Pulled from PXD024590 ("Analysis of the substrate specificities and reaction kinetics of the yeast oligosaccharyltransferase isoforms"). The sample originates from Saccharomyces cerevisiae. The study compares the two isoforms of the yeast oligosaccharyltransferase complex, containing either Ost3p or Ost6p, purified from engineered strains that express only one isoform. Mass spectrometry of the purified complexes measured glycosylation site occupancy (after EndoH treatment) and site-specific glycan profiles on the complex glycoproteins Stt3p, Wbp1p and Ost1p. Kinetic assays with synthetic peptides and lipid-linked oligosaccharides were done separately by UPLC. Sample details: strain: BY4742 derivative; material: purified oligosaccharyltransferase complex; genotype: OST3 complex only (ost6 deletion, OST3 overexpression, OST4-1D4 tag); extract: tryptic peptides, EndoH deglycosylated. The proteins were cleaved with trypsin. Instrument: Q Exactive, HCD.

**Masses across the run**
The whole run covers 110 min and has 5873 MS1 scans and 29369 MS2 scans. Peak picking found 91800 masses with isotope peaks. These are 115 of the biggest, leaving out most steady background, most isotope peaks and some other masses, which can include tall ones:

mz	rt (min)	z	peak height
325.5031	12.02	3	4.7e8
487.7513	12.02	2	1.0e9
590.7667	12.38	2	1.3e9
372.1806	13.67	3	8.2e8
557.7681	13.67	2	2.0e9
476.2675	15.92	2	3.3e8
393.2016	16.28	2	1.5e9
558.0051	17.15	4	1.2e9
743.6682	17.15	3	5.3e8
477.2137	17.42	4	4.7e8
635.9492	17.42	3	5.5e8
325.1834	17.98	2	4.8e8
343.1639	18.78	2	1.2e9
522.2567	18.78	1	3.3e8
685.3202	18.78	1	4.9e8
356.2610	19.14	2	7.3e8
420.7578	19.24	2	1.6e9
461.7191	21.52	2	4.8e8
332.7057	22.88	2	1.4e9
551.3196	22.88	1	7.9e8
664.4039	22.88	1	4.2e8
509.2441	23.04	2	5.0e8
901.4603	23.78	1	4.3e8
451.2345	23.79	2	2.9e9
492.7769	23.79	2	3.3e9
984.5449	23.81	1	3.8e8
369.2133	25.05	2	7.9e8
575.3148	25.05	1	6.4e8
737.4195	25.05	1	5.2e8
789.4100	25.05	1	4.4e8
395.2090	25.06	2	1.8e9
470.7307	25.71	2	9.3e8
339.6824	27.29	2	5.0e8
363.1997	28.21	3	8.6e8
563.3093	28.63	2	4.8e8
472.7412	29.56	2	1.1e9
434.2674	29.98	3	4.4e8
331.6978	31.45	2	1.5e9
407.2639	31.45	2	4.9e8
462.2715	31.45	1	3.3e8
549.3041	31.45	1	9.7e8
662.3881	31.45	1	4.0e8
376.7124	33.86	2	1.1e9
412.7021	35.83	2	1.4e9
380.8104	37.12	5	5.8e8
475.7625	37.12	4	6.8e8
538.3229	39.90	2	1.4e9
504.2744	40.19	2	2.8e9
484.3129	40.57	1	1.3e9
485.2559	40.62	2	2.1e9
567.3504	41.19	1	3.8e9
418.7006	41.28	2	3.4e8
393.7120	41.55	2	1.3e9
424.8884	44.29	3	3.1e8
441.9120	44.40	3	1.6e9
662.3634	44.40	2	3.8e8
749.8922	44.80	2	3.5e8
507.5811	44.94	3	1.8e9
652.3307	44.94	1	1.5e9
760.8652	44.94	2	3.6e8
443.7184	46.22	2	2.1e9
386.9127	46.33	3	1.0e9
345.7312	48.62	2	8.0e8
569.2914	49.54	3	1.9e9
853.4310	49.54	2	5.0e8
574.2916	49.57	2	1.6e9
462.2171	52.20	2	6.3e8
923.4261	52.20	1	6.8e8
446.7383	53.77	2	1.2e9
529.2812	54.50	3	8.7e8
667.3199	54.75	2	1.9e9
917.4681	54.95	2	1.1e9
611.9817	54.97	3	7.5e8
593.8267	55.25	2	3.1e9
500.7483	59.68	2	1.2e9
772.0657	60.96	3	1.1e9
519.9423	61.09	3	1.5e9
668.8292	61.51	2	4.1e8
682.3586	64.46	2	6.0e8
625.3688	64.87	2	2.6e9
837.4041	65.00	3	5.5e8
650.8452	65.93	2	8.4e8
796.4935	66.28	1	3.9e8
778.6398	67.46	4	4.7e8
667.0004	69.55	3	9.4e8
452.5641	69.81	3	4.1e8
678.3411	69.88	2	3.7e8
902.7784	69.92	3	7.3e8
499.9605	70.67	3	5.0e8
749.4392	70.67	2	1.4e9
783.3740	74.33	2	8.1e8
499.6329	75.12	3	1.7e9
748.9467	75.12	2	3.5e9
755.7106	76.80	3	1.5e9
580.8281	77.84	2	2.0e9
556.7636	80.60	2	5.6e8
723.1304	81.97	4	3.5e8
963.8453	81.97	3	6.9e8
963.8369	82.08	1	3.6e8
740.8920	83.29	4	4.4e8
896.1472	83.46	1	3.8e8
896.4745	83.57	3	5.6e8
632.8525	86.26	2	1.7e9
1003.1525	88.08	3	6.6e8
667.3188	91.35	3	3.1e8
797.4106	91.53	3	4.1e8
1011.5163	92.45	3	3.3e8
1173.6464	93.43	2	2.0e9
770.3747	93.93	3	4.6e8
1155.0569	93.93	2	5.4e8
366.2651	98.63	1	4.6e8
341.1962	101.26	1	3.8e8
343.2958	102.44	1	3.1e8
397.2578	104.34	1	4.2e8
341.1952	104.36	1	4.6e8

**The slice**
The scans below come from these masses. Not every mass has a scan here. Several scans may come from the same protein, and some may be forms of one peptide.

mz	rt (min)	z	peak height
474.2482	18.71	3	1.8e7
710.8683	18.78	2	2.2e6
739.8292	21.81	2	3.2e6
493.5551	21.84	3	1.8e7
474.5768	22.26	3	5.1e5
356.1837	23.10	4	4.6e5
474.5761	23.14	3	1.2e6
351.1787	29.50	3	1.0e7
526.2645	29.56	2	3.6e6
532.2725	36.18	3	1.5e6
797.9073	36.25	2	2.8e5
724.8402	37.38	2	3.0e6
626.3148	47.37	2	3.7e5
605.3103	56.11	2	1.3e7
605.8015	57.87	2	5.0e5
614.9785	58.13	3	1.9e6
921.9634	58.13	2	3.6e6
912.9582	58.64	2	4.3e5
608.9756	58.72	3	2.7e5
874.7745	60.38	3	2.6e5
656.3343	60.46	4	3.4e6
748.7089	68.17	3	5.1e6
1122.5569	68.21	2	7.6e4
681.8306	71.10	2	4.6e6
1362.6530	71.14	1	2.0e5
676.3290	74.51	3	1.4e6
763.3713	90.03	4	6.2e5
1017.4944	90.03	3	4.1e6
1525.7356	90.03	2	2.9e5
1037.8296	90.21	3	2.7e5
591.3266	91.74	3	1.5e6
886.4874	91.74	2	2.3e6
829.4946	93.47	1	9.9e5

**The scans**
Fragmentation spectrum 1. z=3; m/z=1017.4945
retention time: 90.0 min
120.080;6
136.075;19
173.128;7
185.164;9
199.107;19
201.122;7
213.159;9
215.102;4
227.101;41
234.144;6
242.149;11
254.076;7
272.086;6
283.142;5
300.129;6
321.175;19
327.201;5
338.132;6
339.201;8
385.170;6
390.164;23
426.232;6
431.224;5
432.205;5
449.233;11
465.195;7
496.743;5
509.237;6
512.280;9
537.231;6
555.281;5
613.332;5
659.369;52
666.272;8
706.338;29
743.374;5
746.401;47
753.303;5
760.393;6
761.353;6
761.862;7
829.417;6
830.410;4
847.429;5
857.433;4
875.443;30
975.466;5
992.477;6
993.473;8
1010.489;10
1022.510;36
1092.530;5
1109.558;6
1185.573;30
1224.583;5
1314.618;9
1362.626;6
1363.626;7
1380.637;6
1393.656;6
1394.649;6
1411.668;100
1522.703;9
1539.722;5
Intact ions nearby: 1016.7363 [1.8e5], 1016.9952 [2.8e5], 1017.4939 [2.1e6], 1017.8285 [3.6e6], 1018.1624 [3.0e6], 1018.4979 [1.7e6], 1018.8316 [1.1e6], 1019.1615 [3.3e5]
What each peak is:
F immonium: 120.080
Y immonium: 136.075
int. SL-CO: 173.128
a2: 185.164
int. PE-CO: 199.107
int. SL: 201.122
b2: 213.159
int. VD: 215.102
int. PE: 227.101
y2: 234.144
int. LQ: 242.149
int. NGQ: 300.129
y3: 321.175
b3: 327.201
int. LQP: 339.201
int. PEY: 390.164
int. SLQP: 426.232
y4-H2O: 431.224
y4-NH3: 432.205
y4: 449.233
int. SYVD: 465.195
b5: 512.280
int. PEYF: 537.231
b6: 613.332
y6: 659.369
int. PEYFE: 666.272
y12²⁺: 706.338
b7-NH3: 743.374
y7: 746.401
int. PEYFES: 753.303
b7: 760.393
b8-H2O: 829.417
b8: 847.429
y8-H2O: 857.433
y8: 875.443
b9-H2O: 992.477
b9: 1010.489
y9: 1022.510
b10-NH3: 1092.530
b10: 1109.558
y10: 1185.573
b11: 1224.583
y11: 1314.618
y24²⁺: 1362.626
b13-H2O: 1380.637
y12-H2O: 1393.656
y12-NH3: 1394.649
y12: 1411.668
y13-NH3: 1522.703
y13: 1539.722
Peptide candidates:
* IVNGQTFSYVDSSLQPEYFESPLQSSK (almost certain, 99%)
Source protein: Nucleoporin POM152 (POM152, P39685)

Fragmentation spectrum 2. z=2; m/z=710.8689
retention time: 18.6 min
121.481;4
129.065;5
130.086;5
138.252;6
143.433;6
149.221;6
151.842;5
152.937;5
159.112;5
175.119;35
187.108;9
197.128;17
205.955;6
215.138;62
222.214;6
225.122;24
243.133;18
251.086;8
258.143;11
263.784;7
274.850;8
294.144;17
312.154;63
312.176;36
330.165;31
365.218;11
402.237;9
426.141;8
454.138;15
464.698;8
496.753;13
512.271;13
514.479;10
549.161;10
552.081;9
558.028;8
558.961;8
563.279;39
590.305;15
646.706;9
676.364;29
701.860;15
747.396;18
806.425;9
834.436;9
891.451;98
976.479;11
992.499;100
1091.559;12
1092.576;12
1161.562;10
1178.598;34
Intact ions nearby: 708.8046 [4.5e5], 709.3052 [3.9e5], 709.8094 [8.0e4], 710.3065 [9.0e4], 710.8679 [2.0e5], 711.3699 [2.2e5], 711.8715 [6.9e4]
What each peak is:
int. SV-CO: 159.112
y1: 175.119
int. SV: 187.108
a2: 215.138
b2-H2O: 225.122
b2: 243.133
int. VTG: 258.143
b3-H2O: 312.154
y2: 312.176
b3: 330.165
y9²⁺: 496.753
b5-H2O: 512.271
y4: 563.279
y5: 676.364
prec-H2O²⁺: 701.860
y6: 747.396
y7: 834.436
y8: 891.451
y9: 992.499
y10: 1091.559
y11-NH3: 1161.562
y11: 1178.598
Peptide candidates:
* ELSVTGSAINHHR (almost certain, 99%)
Source protein: Nucleoporin POM152 (POM152, P39685)

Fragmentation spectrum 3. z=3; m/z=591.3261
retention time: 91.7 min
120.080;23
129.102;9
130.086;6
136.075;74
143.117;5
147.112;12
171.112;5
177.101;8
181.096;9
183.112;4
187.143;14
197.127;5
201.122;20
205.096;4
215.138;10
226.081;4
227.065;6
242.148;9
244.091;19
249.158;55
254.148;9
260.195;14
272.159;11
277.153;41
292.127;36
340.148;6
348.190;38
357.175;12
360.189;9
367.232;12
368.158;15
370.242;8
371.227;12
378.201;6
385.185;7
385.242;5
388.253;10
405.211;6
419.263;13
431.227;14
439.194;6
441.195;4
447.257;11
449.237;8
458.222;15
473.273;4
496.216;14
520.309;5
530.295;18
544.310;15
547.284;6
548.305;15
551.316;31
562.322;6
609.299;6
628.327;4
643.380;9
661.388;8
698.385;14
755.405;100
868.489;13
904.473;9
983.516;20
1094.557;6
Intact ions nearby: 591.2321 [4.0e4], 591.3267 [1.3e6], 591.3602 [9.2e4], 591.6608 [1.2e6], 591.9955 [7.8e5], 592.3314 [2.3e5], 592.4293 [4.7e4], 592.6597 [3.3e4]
What each peak is:
F immonium: 120.080
y1-H2O: 129.102
y1-NH3: 130.086
Y immonium: 136.075
int. AV-CO: 143.117
y1: 147.112
int. AV: 171.112
int. GF-CO: 177.101
int. VT-H2O: 183.112
int. TL-CO: 187.143
int. TL-H2O: 197.127
int. VT: 201.122
int. GF: 205.096
int. TL: 215.138
int. LQ: 242.148
int. QD: 244.091
a2: 249.158
int. AVT-H2O: 254.148
y2: 260.195
int. AVT: 272.159
b2: 277.153
int. YQ: 292.127
b3: 348.190
int. LQD: 357.175
int. GFY: 368.158
y3-H2O: 370.242
y3-NH3: 371.227
int. LAVT: 385.242
y3: 388.253
int. YQI: 405.211
a4: 419.263
int. FYQ: 439.194
b4: 447.257
int. TLQD: 458.222
int. GFYQ: 496.216
a5: 520.309
b5-H2O: 530.295
y9-H2O²⁺: 547.284
b5: 548.305
y4: 551.316
b6-H2O: 643.380
b6: 661.388
y5: 698.385
y6: 755.405
y7: 868.489
b8: 904.473
y8: 983.516
Peptide candidates:
* YLAVTLQDIGFYQIK (almost certain, 99%)
Source protein: Nucleoporin POM152 (POM152, P39685)

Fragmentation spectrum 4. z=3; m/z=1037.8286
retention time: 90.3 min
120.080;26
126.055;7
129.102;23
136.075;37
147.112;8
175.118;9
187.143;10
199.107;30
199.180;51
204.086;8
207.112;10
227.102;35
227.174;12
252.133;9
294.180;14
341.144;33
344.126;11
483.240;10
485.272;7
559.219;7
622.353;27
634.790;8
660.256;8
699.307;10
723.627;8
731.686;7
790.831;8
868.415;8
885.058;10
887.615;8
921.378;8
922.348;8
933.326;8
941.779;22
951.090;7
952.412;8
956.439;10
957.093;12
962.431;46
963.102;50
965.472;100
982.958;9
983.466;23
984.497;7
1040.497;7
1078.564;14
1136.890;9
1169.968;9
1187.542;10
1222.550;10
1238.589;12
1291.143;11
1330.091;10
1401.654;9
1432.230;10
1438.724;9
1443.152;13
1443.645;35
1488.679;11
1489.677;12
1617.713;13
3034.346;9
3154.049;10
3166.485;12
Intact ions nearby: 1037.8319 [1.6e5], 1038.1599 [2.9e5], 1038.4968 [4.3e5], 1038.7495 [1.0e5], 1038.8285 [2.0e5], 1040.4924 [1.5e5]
What each peak is:
F immonium: 120.080
y1-H2O: 129.102
Y immonium: 136.075
y1: 147.112
a2: 199.180
b2: 227.174
y2: 294.180
int. PEN: 341.144
int. PMD: 344.126
y8²⁺: 483.240
int. PMDTN: 559.219
y5: 622.353
y7: 868.415
y24³⁺: 962.431
y8: 965.472
y16²⁺: 982.958
y9: 1078.564
y20²⁺: 1222.550
y10: 1238.589
y22²⁺: 1330.091
y11: 1401.654
y24²⁺: 1443.152
y24²⁺ M+1: 1443.645
y12: 1488.679
y12 M+1: 1489.677
y13: 1617.713
Peptide candidates:
* ILPENTAM(ox)FNPLHESYC(cam)LPMDTNLFK (almost certain, 99%)
Source protein: Nucleoporin POM152 (POM152, P39685)

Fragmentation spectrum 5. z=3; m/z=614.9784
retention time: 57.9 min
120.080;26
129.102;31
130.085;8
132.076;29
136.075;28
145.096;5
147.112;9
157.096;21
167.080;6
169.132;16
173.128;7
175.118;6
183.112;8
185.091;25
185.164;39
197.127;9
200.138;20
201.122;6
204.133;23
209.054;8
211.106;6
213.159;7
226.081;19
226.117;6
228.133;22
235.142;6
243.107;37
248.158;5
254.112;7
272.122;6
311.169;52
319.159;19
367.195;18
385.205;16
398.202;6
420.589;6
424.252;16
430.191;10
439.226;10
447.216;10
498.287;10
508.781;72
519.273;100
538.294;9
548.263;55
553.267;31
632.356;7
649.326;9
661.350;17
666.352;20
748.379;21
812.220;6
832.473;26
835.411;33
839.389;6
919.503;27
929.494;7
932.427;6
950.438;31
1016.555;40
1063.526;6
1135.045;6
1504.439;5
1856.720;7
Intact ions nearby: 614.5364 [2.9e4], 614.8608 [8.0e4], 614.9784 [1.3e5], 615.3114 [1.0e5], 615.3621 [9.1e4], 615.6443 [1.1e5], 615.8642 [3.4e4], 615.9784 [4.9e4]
What each peak is:
y1-H2O: 129.102
y1-NH3: 130.085
y1: 147.112
y2: 204.133
b2-NH3: 226.081
b2: 243.107
int. PVN: 311.169
y3: 319.159
int. PVNI: 424.252
y4-NH3: 430.191
b4: 439.226
y4: 447.216
int. PVNIN: 538.294
y5: 548.263
b5: 553.267
b6-NH3: 649.326
y6: 661.350
b6: 666.352
y7: 748.379
y8: 835.411
y9-H2O: 932.427
y9: 950.438
y10: 1063.526
Peptide candidates:
* NQPVNINLDSSITQDGK (almost certain, 99%)
Source protein: Nucleoporin POM152 (POM152, P39685)

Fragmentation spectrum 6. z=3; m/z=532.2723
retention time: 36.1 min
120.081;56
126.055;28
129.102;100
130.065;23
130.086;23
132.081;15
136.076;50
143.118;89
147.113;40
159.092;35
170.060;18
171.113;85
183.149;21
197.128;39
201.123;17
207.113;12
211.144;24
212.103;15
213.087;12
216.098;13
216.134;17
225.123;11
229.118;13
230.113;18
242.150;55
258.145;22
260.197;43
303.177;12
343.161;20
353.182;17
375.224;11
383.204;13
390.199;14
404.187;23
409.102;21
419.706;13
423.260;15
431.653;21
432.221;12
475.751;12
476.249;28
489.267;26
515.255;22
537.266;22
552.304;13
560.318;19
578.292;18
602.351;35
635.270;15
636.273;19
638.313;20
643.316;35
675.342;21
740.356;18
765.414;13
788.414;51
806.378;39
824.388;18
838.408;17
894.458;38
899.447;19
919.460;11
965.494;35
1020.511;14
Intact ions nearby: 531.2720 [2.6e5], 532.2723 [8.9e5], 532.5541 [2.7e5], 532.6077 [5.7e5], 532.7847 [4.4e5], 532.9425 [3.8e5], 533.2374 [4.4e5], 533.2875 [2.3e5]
What each peak is:
F immonium: 120.081
y1-H2O: 129.102
y1-NH3: 130.086
y1: 147.113
b4-H2O²⁺: 207.113
b2: 216.134
y2: 260.197
int. LND: 343.161
y3: 375.224
y4: 489.267
b5: 578.292
y5: 602.351
y7: 788.414
y8-NH3: 899.447
Peptide candidates:
* SKQSFTQGELNDLK (almost certain, 99%)
Source protein: Nucleoporin POM152 (POM152, P39685)
Likely interfering peptide: VAENVEYLK (2+), giving b2 171.113, y3 423.260, y4 552.304, y6 765.414, y7 894.458, y8 965.494

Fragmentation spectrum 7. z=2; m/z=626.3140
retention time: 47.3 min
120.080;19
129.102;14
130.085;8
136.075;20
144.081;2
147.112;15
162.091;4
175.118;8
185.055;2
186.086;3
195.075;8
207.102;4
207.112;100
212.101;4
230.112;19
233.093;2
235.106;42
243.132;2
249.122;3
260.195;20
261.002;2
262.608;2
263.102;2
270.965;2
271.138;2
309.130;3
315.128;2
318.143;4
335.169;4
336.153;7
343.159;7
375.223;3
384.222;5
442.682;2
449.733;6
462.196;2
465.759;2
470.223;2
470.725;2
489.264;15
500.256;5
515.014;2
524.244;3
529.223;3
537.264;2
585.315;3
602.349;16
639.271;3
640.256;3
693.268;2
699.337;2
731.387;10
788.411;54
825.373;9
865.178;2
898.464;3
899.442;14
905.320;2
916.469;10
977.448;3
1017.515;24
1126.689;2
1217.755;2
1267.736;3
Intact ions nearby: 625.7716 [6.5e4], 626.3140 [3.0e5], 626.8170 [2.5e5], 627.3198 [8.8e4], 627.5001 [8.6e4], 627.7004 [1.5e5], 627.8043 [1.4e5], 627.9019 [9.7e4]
Against scan 6, the neutral mass is about 343.18 Da lighter. Recurring here: scan 6's y1, y2, y3, y4, y5 and y7. Shifted by that mass: scan 6's b5 to 235.106 (b2 here).
What each peak is:
F immonium: 120.080
y1-H2O: 129.102
y1-NH3: 130.085
y1: 147.112
int. QG: 186.086
a2: 207.112
int. TQ-H2O: 212.101
int. TQ: 230.112
b2: 235.106
int. EL: 243.132
int. FT: 249.122
y2: 260.195
int. QGE: 315.128
b3-H2O: 318.143
b3: 336.153
int. LND: 343.159
y3: 375.223
y8-H2O²⁺: 449.733
y4: 489.264
y9-H2O²⁺: 500.256
y5-NH3: 585.315
y5: 602.349
y6: 731.387
y7: 788.411
y8-H2O: 898.464
y8-NH3: 899.442
y8: 916.469
y9: 1017.515
Peptide candidates:
* SFTQGELNDLK (almost certain, 99%)
Source protein: Nucleoporin POM152 (POM152, P39685)

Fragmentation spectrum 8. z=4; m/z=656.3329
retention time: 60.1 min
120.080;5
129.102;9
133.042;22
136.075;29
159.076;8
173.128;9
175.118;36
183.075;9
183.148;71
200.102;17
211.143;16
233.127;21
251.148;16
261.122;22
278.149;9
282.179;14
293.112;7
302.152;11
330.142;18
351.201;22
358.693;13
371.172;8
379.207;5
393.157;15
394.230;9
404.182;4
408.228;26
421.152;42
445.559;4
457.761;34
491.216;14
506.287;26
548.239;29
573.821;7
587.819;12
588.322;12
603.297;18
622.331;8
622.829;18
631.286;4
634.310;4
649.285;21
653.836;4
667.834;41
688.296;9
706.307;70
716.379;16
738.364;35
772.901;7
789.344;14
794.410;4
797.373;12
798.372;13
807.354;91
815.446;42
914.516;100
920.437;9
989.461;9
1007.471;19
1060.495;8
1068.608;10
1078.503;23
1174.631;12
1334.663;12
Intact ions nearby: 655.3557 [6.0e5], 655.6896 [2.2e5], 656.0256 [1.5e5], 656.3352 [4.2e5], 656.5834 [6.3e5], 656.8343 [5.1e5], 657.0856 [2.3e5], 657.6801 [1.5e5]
What each peak is:
C(cam) immonium: 133.042
Y immonium: 136.075
int. AS: 159.076
y1: 175.118
int. PI-CO: 183.148
int. PI: 211.143
int. PY-CO: 233.127
b2: 251.148
int. PY: 261.122
int. PIA: 282.179
b5²⁺: 302.152
b6²⁺: 358.693
int. C(cam)PI: 371.172
b3: 379.207
y3: 404.182
b7²⁺: 408.228
int. PYC(cam): 421.152
b11³⁺: 445.559
b8²⁺: 457.761
y4: 491.216
b9²⁺: 506.287
y5: 548.239
b10²⁺: 587.819
b10²⁺ M+1: 588.322
b5: 603.297
int. PYC(cam)PI: 631.286
y6: 649.285
b11²⁺: 667.834
y7-H2O: 688.296
y7: 706.307
b6: 716.379
b13²⁺: 772.901
y8-H2O: 789.344
y15-H2O²⁺: 797.373
y8: 807.354
b7: 815.446
b8: 914.516
y9: 920.437
y10-H2O: 989.461
y10: 1007.471
y11-H2O: 1060.495
y11: 1078.503
b10: 1174.631
b11: 1334.663
Peptide candidates:
* IHQSHLVVPYC(cam)PIASITGTGSNDR (almost certain, 99%)
Source protein: Nucleoporin POM152 (POM152, P39685)

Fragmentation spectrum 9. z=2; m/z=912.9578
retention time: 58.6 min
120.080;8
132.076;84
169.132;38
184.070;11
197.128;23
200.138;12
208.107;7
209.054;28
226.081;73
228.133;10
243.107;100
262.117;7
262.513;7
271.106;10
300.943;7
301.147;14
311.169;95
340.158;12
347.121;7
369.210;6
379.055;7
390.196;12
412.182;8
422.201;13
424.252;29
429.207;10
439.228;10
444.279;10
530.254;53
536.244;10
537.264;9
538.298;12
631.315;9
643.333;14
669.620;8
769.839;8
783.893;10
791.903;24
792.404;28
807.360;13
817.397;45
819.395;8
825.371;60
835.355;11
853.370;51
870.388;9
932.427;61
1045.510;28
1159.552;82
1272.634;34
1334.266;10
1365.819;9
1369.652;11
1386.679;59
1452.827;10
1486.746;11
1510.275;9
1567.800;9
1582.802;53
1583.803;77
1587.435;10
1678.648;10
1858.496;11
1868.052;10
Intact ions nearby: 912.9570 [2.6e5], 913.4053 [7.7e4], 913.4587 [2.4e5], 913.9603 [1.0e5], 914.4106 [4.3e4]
Against scan 5, the neutral mass is about 18.01 Da lighter. Shared peaks include that scan's b2 and b4. Moved by the same mass: that scan's y3 to 301.147, y4 to 429.207, y5 to 530.254, y6 to 643.333, y8 to 817.397.
What each peak is:
int. PV-CO: 169.132
int. PV: 197.128
int. NI-CO: 200.138
b2-NH3: 226.081
int. NI: 228.133
b2: 243.107
y3: 301.147
int. PVN: 311.169
b3: 340.158
y4-NH3: 412.182
b4-NH3: 422.201
int. PVNI: 424.252
y4: 429.207
b4: 439.228
y5: 530.254
b5-NH3: 536.244
int. PVNIN: 538.298
y6: 643.333
y15²⁺: 791.903
y15²⁺ M+1: 792.404
y8: 817.397
y9: 932.427
y10: 1045.510
y11: 1159.552
y12: 1272.634
y13-NH3: 1369.652
y13: 1386.679
y15: 1582.802
y15 M+1: 1583.803
Peptide candidates:
* NQPVNINLDSSITQD(-h2o)GK (highly likely, 85%)
Source protein: Nucleoporin POM152 (POM152, P39685)

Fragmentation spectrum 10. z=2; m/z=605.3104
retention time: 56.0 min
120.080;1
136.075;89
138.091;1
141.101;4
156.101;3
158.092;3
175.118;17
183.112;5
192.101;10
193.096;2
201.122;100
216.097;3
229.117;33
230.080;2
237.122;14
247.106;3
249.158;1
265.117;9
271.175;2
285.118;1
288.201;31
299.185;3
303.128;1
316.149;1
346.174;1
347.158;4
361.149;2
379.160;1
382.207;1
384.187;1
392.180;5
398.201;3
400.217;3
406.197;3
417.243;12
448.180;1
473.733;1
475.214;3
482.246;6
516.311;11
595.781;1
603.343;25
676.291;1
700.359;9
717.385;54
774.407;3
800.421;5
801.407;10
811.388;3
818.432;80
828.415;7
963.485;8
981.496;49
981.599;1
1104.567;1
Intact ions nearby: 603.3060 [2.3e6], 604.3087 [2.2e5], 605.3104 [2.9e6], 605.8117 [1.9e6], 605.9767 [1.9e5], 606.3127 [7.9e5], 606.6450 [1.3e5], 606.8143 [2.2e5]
What each peak is:
Y immonium: 136.075
y1-NH3: 158.092
y1: 175.118
a2: 201.122
int. TN: 216.097
b2: 229.117
int. YT-CO: 237.122
int. YT-H2O: 247.106
int. YT: 265.117
y2-NH3: 271.175
int. TNS-H2O: 285.118
y2: 288.201
int. TNS: 303.128
int. SVE: 316.149
int. YTN-H2O: 361.149
int. YTN: 379.160
b3: 392.180
y3-NH3: 400.217
y3: 417.243
b4-H2O: 475.214
y8-H2O²⁺: 482.246
y4: 516.311
y5: 603.343
b6-H2O: 676.291
y6-NH3: 700.359
y6: 717.385
y7-H2O: 800.421
y7-NH3: 801.407
y7: 818.432
y8-H2O: 963.485
y8: 981.496
Peptide candidates:
* DLYTNSVELR (almost certain, 99%)
Source protein: Nucleoporin POM152 (POM152, P39685)

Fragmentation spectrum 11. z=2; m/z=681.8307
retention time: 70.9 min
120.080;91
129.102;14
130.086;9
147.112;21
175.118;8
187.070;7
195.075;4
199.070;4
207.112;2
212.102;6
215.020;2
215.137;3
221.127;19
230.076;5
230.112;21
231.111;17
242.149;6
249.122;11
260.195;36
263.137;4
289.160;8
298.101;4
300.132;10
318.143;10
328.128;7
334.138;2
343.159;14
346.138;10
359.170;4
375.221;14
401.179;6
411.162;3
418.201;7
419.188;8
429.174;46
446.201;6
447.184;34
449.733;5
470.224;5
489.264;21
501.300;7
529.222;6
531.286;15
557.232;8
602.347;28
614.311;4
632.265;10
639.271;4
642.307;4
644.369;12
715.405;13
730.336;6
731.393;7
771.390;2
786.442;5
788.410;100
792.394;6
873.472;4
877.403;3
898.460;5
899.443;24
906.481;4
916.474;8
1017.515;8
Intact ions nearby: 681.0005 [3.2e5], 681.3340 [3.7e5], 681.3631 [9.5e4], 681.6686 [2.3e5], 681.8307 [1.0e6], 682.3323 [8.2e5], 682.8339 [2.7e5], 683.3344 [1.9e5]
Against scan 7, this peptide measures about 111.03 Da heavier. The peaks in common include that scan's y2, y3, y4, y5, y6, y7, y8 and y9. Moved by the same mass: that scan's b2 to 346.138 (b3 here), b3 to 447.184 (b4 here).
What each peak is:
F immonium: 120.080
y1-H2O: 129.102
y1-NH3: 130.086
y1: 147.112
int. GE: 187.070
b2: 199.070
int. TQ-H2O: 212.102
int. FT-CO: 221.127
int. ND: 230.076
int. TQ: 230.112
int. FT-H2O: 231.111
int. FT: 249.122
y2: 260.195
a3: 318.143
b3-H2O: 328.128
int. LND: 343.159
b3: 346.138
y3: 375.221
a4: 419.188
b4-H2O: 429.174
b4: 447.184
y8-H2O²⁺: 449.733
y4: 489.264
b5-H2O: 557.232
y5: 602.347
b6: 632.265
y6: 731.393
y7-NH3: 771.390
y7: 788.410
y8-H2O: 898.460
y8-NH3: 899.443
y8: 916.474
y9: 1017.515
Peptide candidates:
* (pyro)-QSFTQGELNDLK (almost certain, 99%)
Source protein: Nucleoporin POM152 (POM152, P39685)

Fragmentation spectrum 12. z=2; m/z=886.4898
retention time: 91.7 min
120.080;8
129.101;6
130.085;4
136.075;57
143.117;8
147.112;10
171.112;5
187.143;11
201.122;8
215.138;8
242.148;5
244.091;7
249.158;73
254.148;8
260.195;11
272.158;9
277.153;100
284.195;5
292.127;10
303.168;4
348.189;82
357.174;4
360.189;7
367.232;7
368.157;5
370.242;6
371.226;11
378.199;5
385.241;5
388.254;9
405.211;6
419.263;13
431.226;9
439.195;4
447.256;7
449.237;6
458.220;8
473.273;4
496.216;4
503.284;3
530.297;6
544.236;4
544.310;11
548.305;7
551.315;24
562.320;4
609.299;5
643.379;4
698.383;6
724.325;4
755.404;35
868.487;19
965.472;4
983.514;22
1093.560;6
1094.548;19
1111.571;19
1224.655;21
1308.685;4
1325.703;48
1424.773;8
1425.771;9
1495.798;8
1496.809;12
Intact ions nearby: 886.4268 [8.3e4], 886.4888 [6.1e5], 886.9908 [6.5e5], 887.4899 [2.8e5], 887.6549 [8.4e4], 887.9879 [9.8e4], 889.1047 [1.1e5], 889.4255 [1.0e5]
The same neutral mass as scan 3, in a different charge state and at about the same time. The peaks in common include scan 3's y1, y2, y3, y4, y5, y6, y7 and y8.
What each peak is:
F immonium: 120.080
y1-H2O: 129.101
y1-NH3: 130.085
Y immonium: 136.075
int. AV-CO: 143.117
y1: 147.112
int. AV: 171.112
int. TL-CO: 187.143
int. VT: 201.122
int. TL: 215.138
int. LQ: 242.148
int. QD: 244.091
a2: 249.158
int. AVT-H2O: 254.148
y2: 260.195
int. AVT: 272.158
b2: 277.153
int. LAV: 284.195
int. YQ: 292.127
b3: 348.189
int. LQD: 357.174
int. GFY: 368.157
y3-H2O: 370.242
y3-NH3: 371.226
int. LAVT: 385.241
y3: 388.254
int. YQI: 405.211
a4: 419.263
int. FYQ: 439.195
b4: 447.256
int. TLQD: 458.220
int. GFYQ: 496.216
b5-H2O: 530.297
b5: 548.305
y4: 551.315
b6-H2O: 643.379
y5: 698.383
y6: 755.404
y7: 868.487
y8: 983.514
y9-H2O: 1093.560
y9-NH3: 1094.548
y9: 1111.571
y10: 1224.655
y11-NH3: 1308.685
y11: 1325.703
y12: 1424.773
y12 M+1: 1425.771
y13: 1495.798
y13 M+1: 1496.809
Peptide candidates:
* YLAVTLQDIGFYQIK (almost certain, 99%)
Source protein: Nucleoporin POM152 (POM152, P39685)

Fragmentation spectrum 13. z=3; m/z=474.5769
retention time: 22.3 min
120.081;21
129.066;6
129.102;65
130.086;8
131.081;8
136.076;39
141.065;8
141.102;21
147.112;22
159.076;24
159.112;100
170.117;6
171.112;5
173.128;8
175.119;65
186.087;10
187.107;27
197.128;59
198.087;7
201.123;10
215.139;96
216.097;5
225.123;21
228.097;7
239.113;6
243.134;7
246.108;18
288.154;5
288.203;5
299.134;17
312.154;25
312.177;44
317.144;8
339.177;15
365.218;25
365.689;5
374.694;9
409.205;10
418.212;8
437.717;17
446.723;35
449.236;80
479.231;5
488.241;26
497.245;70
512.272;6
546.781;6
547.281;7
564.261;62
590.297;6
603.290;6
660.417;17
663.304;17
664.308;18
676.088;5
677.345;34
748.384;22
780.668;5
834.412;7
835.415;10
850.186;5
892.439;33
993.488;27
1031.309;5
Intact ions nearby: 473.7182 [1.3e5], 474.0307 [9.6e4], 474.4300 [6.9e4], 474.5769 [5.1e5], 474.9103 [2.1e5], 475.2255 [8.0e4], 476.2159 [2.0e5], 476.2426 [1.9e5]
Against scan 2, the neutral mass is about 0.99 Da heavier. The peaks in common include scan 2's b2, y1 and y2. Shifted by that mass: scan 2's y4 to 564.261, y5 to 677.345, y6 to 748.384, y7 to 835.415, y8 to 892.439.
What each peak is:
int. TG-CO: 131.081
int. TG-H2O: 141.065
int. TG: 159.076
int. SV-CO: 159.112
int. LS-CO: 173.128
y1: 175.119
int. SV: 187.107
int. GSA-H2O: 198.087
int. LS: 201.123
a2: 215.139
int. GSA: 216.097
y3²⁺: 225.123
int. TGS-H2O: 228.097
b2: 243.134
int. TGS: 246.108
int. SVT: 288.154
b3-H2O: 312.154
y2: 312.177
int. TGSA: 317.144
y5²⁺: 339.177
y6²⁺: 374.694
y7-H2O²⁺: 409.205
y7²⁺: 418.212
y8-H2O²⁺: 437.717
y8²⁺: 446.723
y3: 449.236
y9-H2O²⁺: 488.241
y9²⁺: 497.245
b5-H2O: 512.272
y10²⁺: 546.781
y10²⁺ M+1: 547.281
y4: 564.261
y11²⁺: 590.297
y5: 677.345
y6: 748.384
y7: 835.415
y8: 892.439
y9: 993.488
Peptide candidates:
* ELSVTGSAIN(deam)HHR (almost certain, 99%)
Source protein: Nucleoporin POM152 (POM152, P39685)

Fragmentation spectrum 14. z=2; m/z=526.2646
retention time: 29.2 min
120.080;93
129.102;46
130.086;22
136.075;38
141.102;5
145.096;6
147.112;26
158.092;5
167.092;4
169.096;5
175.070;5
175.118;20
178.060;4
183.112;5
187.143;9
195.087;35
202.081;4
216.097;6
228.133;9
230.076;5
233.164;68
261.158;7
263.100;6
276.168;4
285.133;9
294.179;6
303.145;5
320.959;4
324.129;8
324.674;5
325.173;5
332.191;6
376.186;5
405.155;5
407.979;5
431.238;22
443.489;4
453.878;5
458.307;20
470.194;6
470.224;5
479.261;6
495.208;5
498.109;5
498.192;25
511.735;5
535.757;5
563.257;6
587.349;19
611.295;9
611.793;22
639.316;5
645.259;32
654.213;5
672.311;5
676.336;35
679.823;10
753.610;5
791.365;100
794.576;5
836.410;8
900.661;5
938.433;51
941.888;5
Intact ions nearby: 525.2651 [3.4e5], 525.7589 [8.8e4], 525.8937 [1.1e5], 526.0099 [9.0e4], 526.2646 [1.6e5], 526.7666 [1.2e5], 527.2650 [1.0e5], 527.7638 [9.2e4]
What each peak is:
F immonium: 120.080
y1-H2O: 129.102
y1-NH3: 130.086
y1: 147.112
int. SS: 175.070
a2: 233.164
b2: 261.158
int. FD: 263.100
y2-H2O: 276.168
int. HF: 285.133
y2: 294.179
b3: 376.186
y3: 431.238
y6: 676.336
y7: 791.365
y8: 938.433
Peptide candidates:
* IFDSSAHFK (almost certain, 99%)
Source protein: Nucleoporin POM152 (POM152, P39685)

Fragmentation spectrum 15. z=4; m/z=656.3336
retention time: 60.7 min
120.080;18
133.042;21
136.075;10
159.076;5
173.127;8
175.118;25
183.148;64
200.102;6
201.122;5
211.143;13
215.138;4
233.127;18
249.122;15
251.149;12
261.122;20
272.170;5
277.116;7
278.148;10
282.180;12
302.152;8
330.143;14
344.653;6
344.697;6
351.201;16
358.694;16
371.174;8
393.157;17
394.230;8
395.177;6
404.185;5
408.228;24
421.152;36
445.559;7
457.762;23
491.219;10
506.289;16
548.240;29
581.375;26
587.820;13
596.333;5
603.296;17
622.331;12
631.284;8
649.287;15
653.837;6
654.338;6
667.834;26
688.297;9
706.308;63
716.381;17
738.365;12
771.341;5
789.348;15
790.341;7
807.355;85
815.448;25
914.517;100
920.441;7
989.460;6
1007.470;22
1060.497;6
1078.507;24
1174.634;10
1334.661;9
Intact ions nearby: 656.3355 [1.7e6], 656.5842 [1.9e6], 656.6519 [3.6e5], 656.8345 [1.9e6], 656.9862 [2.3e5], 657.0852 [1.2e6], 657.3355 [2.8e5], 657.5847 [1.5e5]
Same precursor as scan 8. Shared peaks include scan 8's y4, y5, y6, y7, y8, y9, y10 and y11.
What each peak is:
C(cam) immonium: 133.042
Y immonium: 136.075
int. AS: 159.076
int. SI-CO: 173.127
y1: 175.118
int. PI-CO: 183.148
int. SI: 201.122
int. PI: 211.143
int. IT: 215.138
int. PY-CO: 233.127
b2: 251.149
int. PY: 261.122
int. PIA: 282.180
b5²⁺: 302.152
y7-H2O²⁺: 344.653
b6²⁺: 358.694
int. C(cam)PI: 371.174
y8-H2O²⁺: 395.177
y3: 404.185
b7²⁺: 408.228
int. PYC(cam): 421.152
b11³⁺: 445.559
b8²⁺: 457.762
y4: 491.219
b9²⁺: 506.289
y5: 548.240
b10²⁺: 587.820
b5: 603.296
int. PYC(cam)PI: 631.284
y6: 649.287
b11²⁺: 667.834
y7-H2O: 688.297
y7: 706.308
b6: 716.381
y8-H2O: 789.348
y8: 807.355
b7: 815.448
b8: 914.517
y9: 920.441
y10-H2O: 989.460
y10: 1007.470
y11-H2O: 1060.497
y11: 1078.507
b10: 1174.634
b11: 1334.661
Peptide candidates:
* IHQSHLVVPYC(cam)PIASITGTGSNDR (almost certain, 99%)
Source protein: Nucleoporin POM152 (POM152, P39685)

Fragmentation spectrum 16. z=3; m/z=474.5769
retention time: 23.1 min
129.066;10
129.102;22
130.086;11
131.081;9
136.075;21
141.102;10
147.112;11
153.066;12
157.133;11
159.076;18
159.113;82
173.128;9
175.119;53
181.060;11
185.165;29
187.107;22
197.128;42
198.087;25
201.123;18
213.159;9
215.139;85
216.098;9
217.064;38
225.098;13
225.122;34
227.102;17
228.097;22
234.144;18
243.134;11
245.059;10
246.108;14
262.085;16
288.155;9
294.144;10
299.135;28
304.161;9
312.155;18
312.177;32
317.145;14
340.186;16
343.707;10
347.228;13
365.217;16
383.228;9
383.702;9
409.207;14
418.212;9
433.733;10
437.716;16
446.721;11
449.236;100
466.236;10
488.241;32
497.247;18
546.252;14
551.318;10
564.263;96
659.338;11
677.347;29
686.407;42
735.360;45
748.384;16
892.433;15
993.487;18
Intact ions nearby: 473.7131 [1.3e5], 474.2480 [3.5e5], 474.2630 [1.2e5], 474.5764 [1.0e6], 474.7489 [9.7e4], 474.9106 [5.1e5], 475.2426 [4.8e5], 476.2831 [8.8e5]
The same precursor as scan 13. Shared peaks include that scan's y4, y5, y6, y7²⁺, y8, y8²⁺, y9 and y9²⁺.
What each peak is:
int. TG-CO: 131.081
int. TG: 159.076
int. SV-CO: 159.113
int. LS-CO: 173.128
y1: 175.119
int. SV: 187.107
int. GSA-H2O: 198.087
int. LS: 201.123
a2: 215.139
int. GSA: 216.098
y3²⁺: 225.122
int. TGS-H2O: 228.097
b2: 243.134
int. TGS: 246.108
int. SVT: 288.155
b3-H2O: 312.155
y2: 312.177
int. TGSA: 317.145
y7-H2O²⁺: 409.207
y7²⁺: 418.212
y8-H2O²⁺: 437.716
y8²⁺: 446.721
y3: 449.236
y9-H2O²⁺: 488.241
y9²⁺: 497.247
y4-H2O: 546.252
y4: 564.263
y5: 677.347
y6: 748.384
y8: 892.433
y9: 993.487
Peptide candidates:
* ELSVTGSAIN(deam)HHR (almost certain, 99%)
Source protein: Nucleoporin POM152 (POM152, P39685)

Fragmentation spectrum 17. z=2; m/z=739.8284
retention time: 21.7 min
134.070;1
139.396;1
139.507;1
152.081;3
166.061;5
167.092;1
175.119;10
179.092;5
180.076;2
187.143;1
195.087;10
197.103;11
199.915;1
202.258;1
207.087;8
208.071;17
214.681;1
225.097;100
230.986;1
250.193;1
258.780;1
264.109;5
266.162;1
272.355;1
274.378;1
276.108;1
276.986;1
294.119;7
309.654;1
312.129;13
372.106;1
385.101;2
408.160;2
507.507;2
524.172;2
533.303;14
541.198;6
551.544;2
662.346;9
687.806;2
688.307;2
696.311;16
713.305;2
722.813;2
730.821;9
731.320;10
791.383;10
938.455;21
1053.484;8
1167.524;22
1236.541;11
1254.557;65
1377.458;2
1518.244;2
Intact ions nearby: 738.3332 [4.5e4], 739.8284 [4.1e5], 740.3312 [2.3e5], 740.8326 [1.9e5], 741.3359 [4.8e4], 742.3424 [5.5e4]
What each peak is:
y1: 175.119
a2: 197.103
b2-H2O: 207.087
b2: 225.097
b3-H2O: 294.119
b3: 312.129
b4-H2O: 408.160
b5-NH3: 524.172
y5: 533.303
b5: 541.198
y6: 662.346
y12²⁺: 696.311
prec-H2O²⁺: 730.821
prec-NH3²⁺: 731.320
y7: 791.383
y8: 938.455
y9: 1053.484
y10: 1167.524
y11-H2O: 1236.541
y11: 1254.557
Peptide candidates:
* SHSNDFEEGSTIR (almost certain, 99%)
Source protein: Nucleoporin POM152 (POM152, P39685)

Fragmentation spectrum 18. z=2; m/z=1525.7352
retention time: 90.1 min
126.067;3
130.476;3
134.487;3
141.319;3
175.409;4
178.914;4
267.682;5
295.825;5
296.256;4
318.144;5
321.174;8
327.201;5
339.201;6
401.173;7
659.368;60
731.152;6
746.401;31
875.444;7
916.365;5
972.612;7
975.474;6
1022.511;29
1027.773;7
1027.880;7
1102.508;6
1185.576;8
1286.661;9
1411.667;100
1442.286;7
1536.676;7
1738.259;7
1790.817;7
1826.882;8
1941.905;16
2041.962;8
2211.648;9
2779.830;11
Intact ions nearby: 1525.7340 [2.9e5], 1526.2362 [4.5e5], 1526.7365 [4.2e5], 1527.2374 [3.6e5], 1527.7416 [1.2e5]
The same neutral mass as scan 1, in a different charge state and at about the same time. The peaks in common include scan 1's b3, y3, y6, y7, y8, y9, y10 and y12.
What each peak is:
y3: 321.174
b3: 327.201
int. LQP: 339.201
int. NGQT: 401.173
y6: 659.368
y7: 746.401
y8: 875.444
y9: 1022.511
y19²⁺: 1102.508
y10: 1185.576
y12: 1411.667
y16: 1826.882
y17: 1941.905
Peptide candidates:
* IVNGQTFSYVDSSLQPEYFESPLQSSK (highly likely, 90%)
Source protein: Nucleoporin POM152 (POM152, P39685)

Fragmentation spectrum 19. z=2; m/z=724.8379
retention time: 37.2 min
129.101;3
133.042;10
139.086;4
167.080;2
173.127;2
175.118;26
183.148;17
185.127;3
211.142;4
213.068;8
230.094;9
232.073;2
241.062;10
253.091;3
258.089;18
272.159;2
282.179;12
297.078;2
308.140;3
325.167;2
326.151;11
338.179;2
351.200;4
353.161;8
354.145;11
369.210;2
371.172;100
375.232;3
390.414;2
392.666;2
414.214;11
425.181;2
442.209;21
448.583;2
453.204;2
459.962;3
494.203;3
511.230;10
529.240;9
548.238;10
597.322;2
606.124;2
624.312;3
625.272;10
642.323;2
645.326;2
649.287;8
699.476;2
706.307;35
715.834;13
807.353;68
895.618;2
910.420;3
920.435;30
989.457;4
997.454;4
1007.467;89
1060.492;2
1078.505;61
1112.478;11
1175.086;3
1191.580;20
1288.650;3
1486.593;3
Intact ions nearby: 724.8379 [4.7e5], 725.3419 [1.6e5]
Relative to scan 8, the neutral mass is about 1173.64 Da lighter. The peaks in common include that scan's y1, y5, y6, y7, y8, y9, y10 and y11.
What each peak is:
a1: 133.042
y1: 175.118
int. PI-CO: 183.148
int. IA: 185.127
int. PI: 211.142
a2: 230.094
b2: 258.089
int. IAS: 272.159
int. PIA: 282.179
b3-H2O: 353.161
int. PIAS: 369.210
b3: 371.172
a4: 414.214
b4: 442.209
b5-H2O: 511.230
b5: 529.240
y5: 548.238
b6-H2O: 624.312
b6: 642.323
y6: 649.287
y7: 706.307
prec-H2O²⁺: 715.834
y8: 807.353
y9: 920.435
y10-H2O: 989.457
y10: 1007.467
y11-H2O: 1060.492
y11: 1078.505
y12: 1191.580
y13: 1288.650
Peptide candidates:
* C(cam)PIASITGTGSNDR (highly likely, 90%)
Source protein: Nucleoporin POM152 (POM152, P39685)

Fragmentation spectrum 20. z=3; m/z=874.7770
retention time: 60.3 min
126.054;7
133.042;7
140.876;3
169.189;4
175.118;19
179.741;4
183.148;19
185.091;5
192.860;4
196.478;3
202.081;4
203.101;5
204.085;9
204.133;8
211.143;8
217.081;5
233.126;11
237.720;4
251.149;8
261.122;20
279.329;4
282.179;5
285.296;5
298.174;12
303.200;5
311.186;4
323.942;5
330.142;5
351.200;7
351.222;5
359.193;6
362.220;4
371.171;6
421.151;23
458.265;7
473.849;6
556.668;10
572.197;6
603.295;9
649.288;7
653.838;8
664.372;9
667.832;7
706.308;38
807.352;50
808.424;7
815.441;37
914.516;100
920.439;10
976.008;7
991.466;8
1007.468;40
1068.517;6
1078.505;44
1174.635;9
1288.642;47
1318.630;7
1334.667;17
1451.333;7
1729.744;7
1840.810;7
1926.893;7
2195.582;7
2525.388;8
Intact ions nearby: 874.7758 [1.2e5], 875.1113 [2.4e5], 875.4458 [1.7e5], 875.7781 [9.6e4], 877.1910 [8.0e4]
The same neutral mass as scan 15, in a different charge state and at about the same time. The peaks in common include that scan's b11²⁺, y1, y6, y7, y8, y9, y10 and y11.
What each peak is:
C(cam) immonium: 133.042
y1: 175.118
int. PI-CO: 183.148
int. SN: 202.081
int. PI: 211.143
int. PY-CO: 233.126
b2: 251.149
int. PY: 261.122
int. PIA: 282.179
int. SITG: 359.193
int. C(cam)PI: 371.171
int. PYC(cam): 421.151
b5: 603.295
y6: 649.288
b11²⁺: 667.832
y7: 706.308
y8: 807.352
b14²⁺: 808.424
b7: 815.441
b8: 914.516
y9: 920.439
y10: 1007.468
y11: 1078.505
b10: 1174.635
y13: 1288.642
b11: 1334.667
Peptide candidates:
* IHQSHLVVPYC(cam)PIASITGTGSNDR (almost certain, 99%)
Source protein: Nucleoporin POM152 (POM152, P39685)

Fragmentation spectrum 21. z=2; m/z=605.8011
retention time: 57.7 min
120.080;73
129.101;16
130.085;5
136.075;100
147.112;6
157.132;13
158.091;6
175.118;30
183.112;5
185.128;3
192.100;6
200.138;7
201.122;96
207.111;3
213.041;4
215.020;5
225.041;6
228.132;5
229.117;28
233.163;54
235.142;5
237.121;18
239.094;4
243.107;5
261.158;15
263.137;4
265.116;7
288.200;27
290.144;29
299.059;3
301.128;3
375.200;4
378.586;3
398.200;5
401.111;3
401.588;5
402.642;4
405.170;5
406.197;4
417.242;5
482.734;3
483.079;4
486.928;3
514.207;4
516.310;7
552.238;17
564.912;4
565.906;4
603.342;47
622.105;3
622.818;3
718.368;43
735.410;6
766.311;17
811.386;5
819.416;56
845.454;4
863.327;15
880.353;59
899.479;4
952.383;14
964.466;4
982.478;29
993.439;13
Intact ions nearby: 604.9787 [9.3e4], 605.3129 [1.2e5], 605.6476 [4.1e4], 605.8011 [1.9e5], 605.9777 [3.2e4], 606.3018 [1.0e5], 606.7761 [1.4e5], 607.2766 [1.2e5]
Against scan 10, this peptide measures about 0.98 Da heavier. Shared peaks include that scan's b2, y1, y2, y3, y4 and y5. Moved by the same mass: that scan's y6 to 718.368, y7 to 819.416, y8 to 982.478.
What each peak is:
Y immonium: 136.075
y1-NH3: 158.091
y1: 175.118
a2: 201.122
b2: 229.117
int. YT-CO: 237.121
int. YT: 265.116
y2: 288.200
y3: 417.242
y8-H2O²⁺: 482.734
y4: 516.310
y5: 603.342
y6: 718.368
y7: 819.416
y8-H2O: 964.466
y8: 982.478
Peptide candidates:
* DLYTN(deam)SVELR (almost certain, 99%)
Source protein: Nucleoporin POM152 (POM152, P39685)

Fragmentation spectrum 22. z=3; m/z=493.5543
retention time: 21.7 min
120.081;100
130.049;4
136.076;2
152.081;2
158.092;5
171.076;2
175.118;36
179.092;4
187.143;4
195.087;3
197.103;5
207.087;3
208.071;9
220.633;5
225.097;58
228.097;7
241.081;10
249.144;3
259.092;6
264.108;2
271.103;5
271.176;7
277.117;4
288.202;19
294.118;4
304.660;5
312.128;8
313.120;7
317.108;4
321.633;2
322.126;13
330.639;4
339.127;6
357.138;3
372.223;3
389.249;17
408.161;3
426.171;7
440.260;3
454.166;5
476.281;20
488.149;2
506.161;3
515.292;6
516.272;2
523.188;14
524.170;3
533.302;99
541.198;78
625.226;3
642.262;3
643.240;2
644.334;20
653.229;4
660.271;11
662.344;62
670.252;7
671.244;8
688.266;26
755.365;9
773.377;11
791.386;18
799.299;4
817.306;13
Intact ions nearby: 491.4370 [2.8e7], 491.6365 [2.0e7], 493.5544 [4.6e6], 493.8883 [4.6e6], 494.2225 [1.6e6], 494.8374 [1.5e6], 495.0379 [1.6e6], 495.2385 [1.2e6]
Same neutral mass as scan 17, in a different charge state and at about the same time. Recurring here: that scan's b2, b3, b5, y1, y5, y6 and y7.
What each peak is:
F immonium: 120.081
y1-NH3: 158.092
y1: 175.118
a2: 197.103
b2-H2O: 207.087
b2: 225.097
int. EE-H2O: 241.081
int. EE: 259.092
b5²⁺: 271.103
y2-NH3: 271.176
int. FE: 277.117
y2: 288.202
b3-H2O: 294.118
b3: 312.128
int. SND: 317.108
y3-NH3: 372.223
y3: 389.249
b4-H2O: 408.161
b4: 426.171
int. HSND: 454.166
y4: 476.281
y5-H2O: 515.292
y5-NH3: 516.272
b5-H2O: 523.188
b5-NH3: 524.170
y5: 533.302
b5: 541.198
y6-H2O: 644.334
a6: 660.271
y6: 662.344
b6-H2O: 670.252
b6-NH3: 671.244
b6: 688.266
y7-H2O: 773.377
y7: 791.386
b7-H2O: 799.299
b7: 817.306
Peptide candidates:
* SHSNDFEEGSTIR (almost certain, 99%)
Source protein: Nucleoporin POM152 (POM152, P39685)

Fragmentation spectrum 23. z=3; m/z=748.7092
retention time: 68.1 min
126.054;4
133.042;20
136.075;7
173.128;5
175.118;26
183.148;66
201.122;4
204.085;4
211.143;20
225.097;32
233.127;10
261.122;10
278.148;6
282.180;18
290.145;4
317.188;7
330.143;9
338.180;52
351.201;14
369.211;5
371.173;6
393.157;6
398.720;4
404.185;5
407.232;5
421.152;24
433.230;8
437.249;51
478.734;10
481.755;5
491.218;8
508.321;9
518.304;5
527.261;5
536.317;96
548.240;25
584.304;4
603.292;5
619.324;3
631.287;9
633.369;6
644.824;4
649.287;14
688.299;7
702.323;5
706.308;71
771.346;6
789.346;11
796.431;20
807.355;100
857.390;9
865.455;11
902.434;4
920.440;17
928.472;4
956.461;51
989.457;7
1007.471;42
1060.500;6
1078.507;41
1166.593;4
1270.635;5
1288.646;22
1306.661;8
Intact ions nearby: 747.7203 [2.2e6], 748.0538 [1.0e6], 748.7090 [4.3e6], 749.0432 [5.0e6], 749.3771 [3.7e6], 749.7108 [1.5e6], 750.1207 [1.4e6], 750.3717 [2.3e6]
Compared with scan 8, this peptide measures about 378.20 Da lighter. Recurring here: scan 8's y4, y5, y6, y7, y8, y9, y10 and y11. Shifted by that mass, divided by the ion's charge: scan 8's b5 to 225.097 (b2 here), b6 to 338.180 (b3 here), b7 to 437.249 (b4 here), b8 to 536.317 (b5 here), b9²⁺ to 317.188 (b6²⁺ here).
What each peak is:
C(cam) immonium: 133.042
Y immonium: 136.075
int. SI-CO: 173.128
y1: 175.118
int. PI-CO: 183.148
int. SI: 201.122
int. PI: 211.143
b2: 225.097
int. PY-CO: 233.127
int. PY: 261.122
int. PIA: 282.180
y2: 290.145
b6²⁺: 317.188
b3: 338.180
int. PIAS: 369.211
int. C(cam)PI: 371.173
b7²⁺: 398.720
y3: 404.185
int. PYC(cam): 421.152
b4: 437.249
b8²⁺: 478.734
y4: 491.218
a5: 508.321
b5-H2O: 518.304
b9²⁺: 527.261
b5: 536.317
y5: 548.240
b11²⁺: 619.324
int. PYC(cam)PI: 631.287
b6: 633.369
y13²⁺: 644.824
y6: 649.287
y7-H2O: 688.299
int. PYC(cam)PIA: 702.323
y7: 706.308
y8-H2O: 789.346
b7: 796.431
y8: 807.355
y9-H2O: 902.434
y9: 920.440
a8: 928.472
b8: 956.461
y10-H2O: 989.457
y10: 1007.471
y11-H2O: 1060.500
y11: 1078.507
b10: 1166.593
y13-H2O: 1270.635
y13: 1288.646
b12-H2O: 1306.661
Peptide candidates:
* SHLVVPYC(cam)PIASITGTGSNDR (almost certain, 99%)
Source protein: Nucleoporin POM152 (POM152, P39685)

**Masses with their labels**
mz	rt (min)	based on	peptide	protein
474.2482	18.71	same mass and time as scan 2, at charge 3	ELSVTGSAINHHR	POM152
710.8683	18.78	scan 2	ELSVTGSAINHHR	POM152
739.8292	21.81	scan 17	SHSNDFEEGSTIR	POM152
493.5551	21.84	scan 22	SHSNDFEEGSTIR	POM152
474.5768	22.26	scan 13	ELSVTGSAIN(deam)HHR	POM152
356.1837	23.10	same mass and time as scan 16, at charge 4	ELSVTGSAIN(deam)HHR	POM152
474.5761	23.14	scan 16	ELSVTGSAIN(deam)HHR	POM152
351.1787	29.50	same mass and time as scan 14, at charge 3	IFDSSAHFK	POM152
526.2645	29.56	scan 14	IFDSSAHFK	POM152
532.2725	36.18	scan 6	SKQSFTQGELNDLK	POM152
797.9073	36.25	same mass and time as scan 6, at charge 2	SKQSFTQGELNDLK	POM152
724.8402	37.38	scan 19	C(cam)PIASITGTGSNDR	POM152
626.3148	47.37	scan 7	SFTQGELNDLK	POM152
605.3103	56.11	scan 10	DLYTNSVELR	POM152
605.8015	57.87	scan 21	DLYTN(deam)SVELR	POM152
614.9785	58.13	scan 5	NQPVNINLDSSITQDGK	POM152
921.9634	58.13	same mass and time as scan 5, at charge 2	NQPVNINLDSSITQDGK	POM152
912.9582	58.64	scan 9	NQPVNINLDSSITQD(-h2o)GK	POM152
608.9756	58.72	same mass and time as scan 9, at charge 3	NQPVNINLDSSITQD(-h2o)GK	POM152
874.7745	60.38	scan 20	IHQSHLVVPYC(cam)PIASITGTGSNDR	POM152
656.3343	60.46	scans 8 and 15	IHQSHLVVPYC(cam)PIASITGTGSNDR	POM152
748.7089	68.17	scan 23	SHLVVPYC(cam)PIASITGTGSNDR	POM152
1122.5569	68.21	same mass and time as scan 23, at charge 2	SHLVVPYC(cam)PIASITGTGSNDR	POM152
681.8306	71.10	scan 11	(pyro)-QSFTQGELNDLK	POM152
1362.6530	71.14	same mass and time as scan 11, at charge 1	(pyro)-QSFTQGELNDLK	POM152
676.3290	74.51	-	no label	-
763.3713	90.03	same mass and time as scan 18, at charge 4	IVNGQTFSYVDSSLQPEYFESPLQSSK	POM152
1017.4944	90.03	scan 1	IVNGQTFSYVDSSLQPEYFESPLQSSK	POM152
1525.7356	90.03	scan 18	IVNGQTFSYVDSSLQPEYFESPLQSSK	POM152
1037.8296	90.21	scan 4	ILPENTAM(ox)FNPLHESYC(cam)LPMDTNLFK	POM152
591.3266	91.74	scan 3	YLAVTLQDIGFYQIK	POM152
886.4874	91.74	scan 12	YLAVTLQDIGFYQIK	POM152
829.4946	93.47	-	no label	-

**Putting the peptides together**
- Scans 1, 2, 3, 4, 5, 6, 7, 8, 9, 10, 11, 12, 13, 14, 15, 16, 17, 18, 19, 20, 21, 22 and 23: 14 peptides of Nucleoporin POM152 (POM152, P39685). These scans cover residues 216-237, 244-269, 294-303, 329-356, 368-391, 416-456 and 460-476 of its 1337 residues.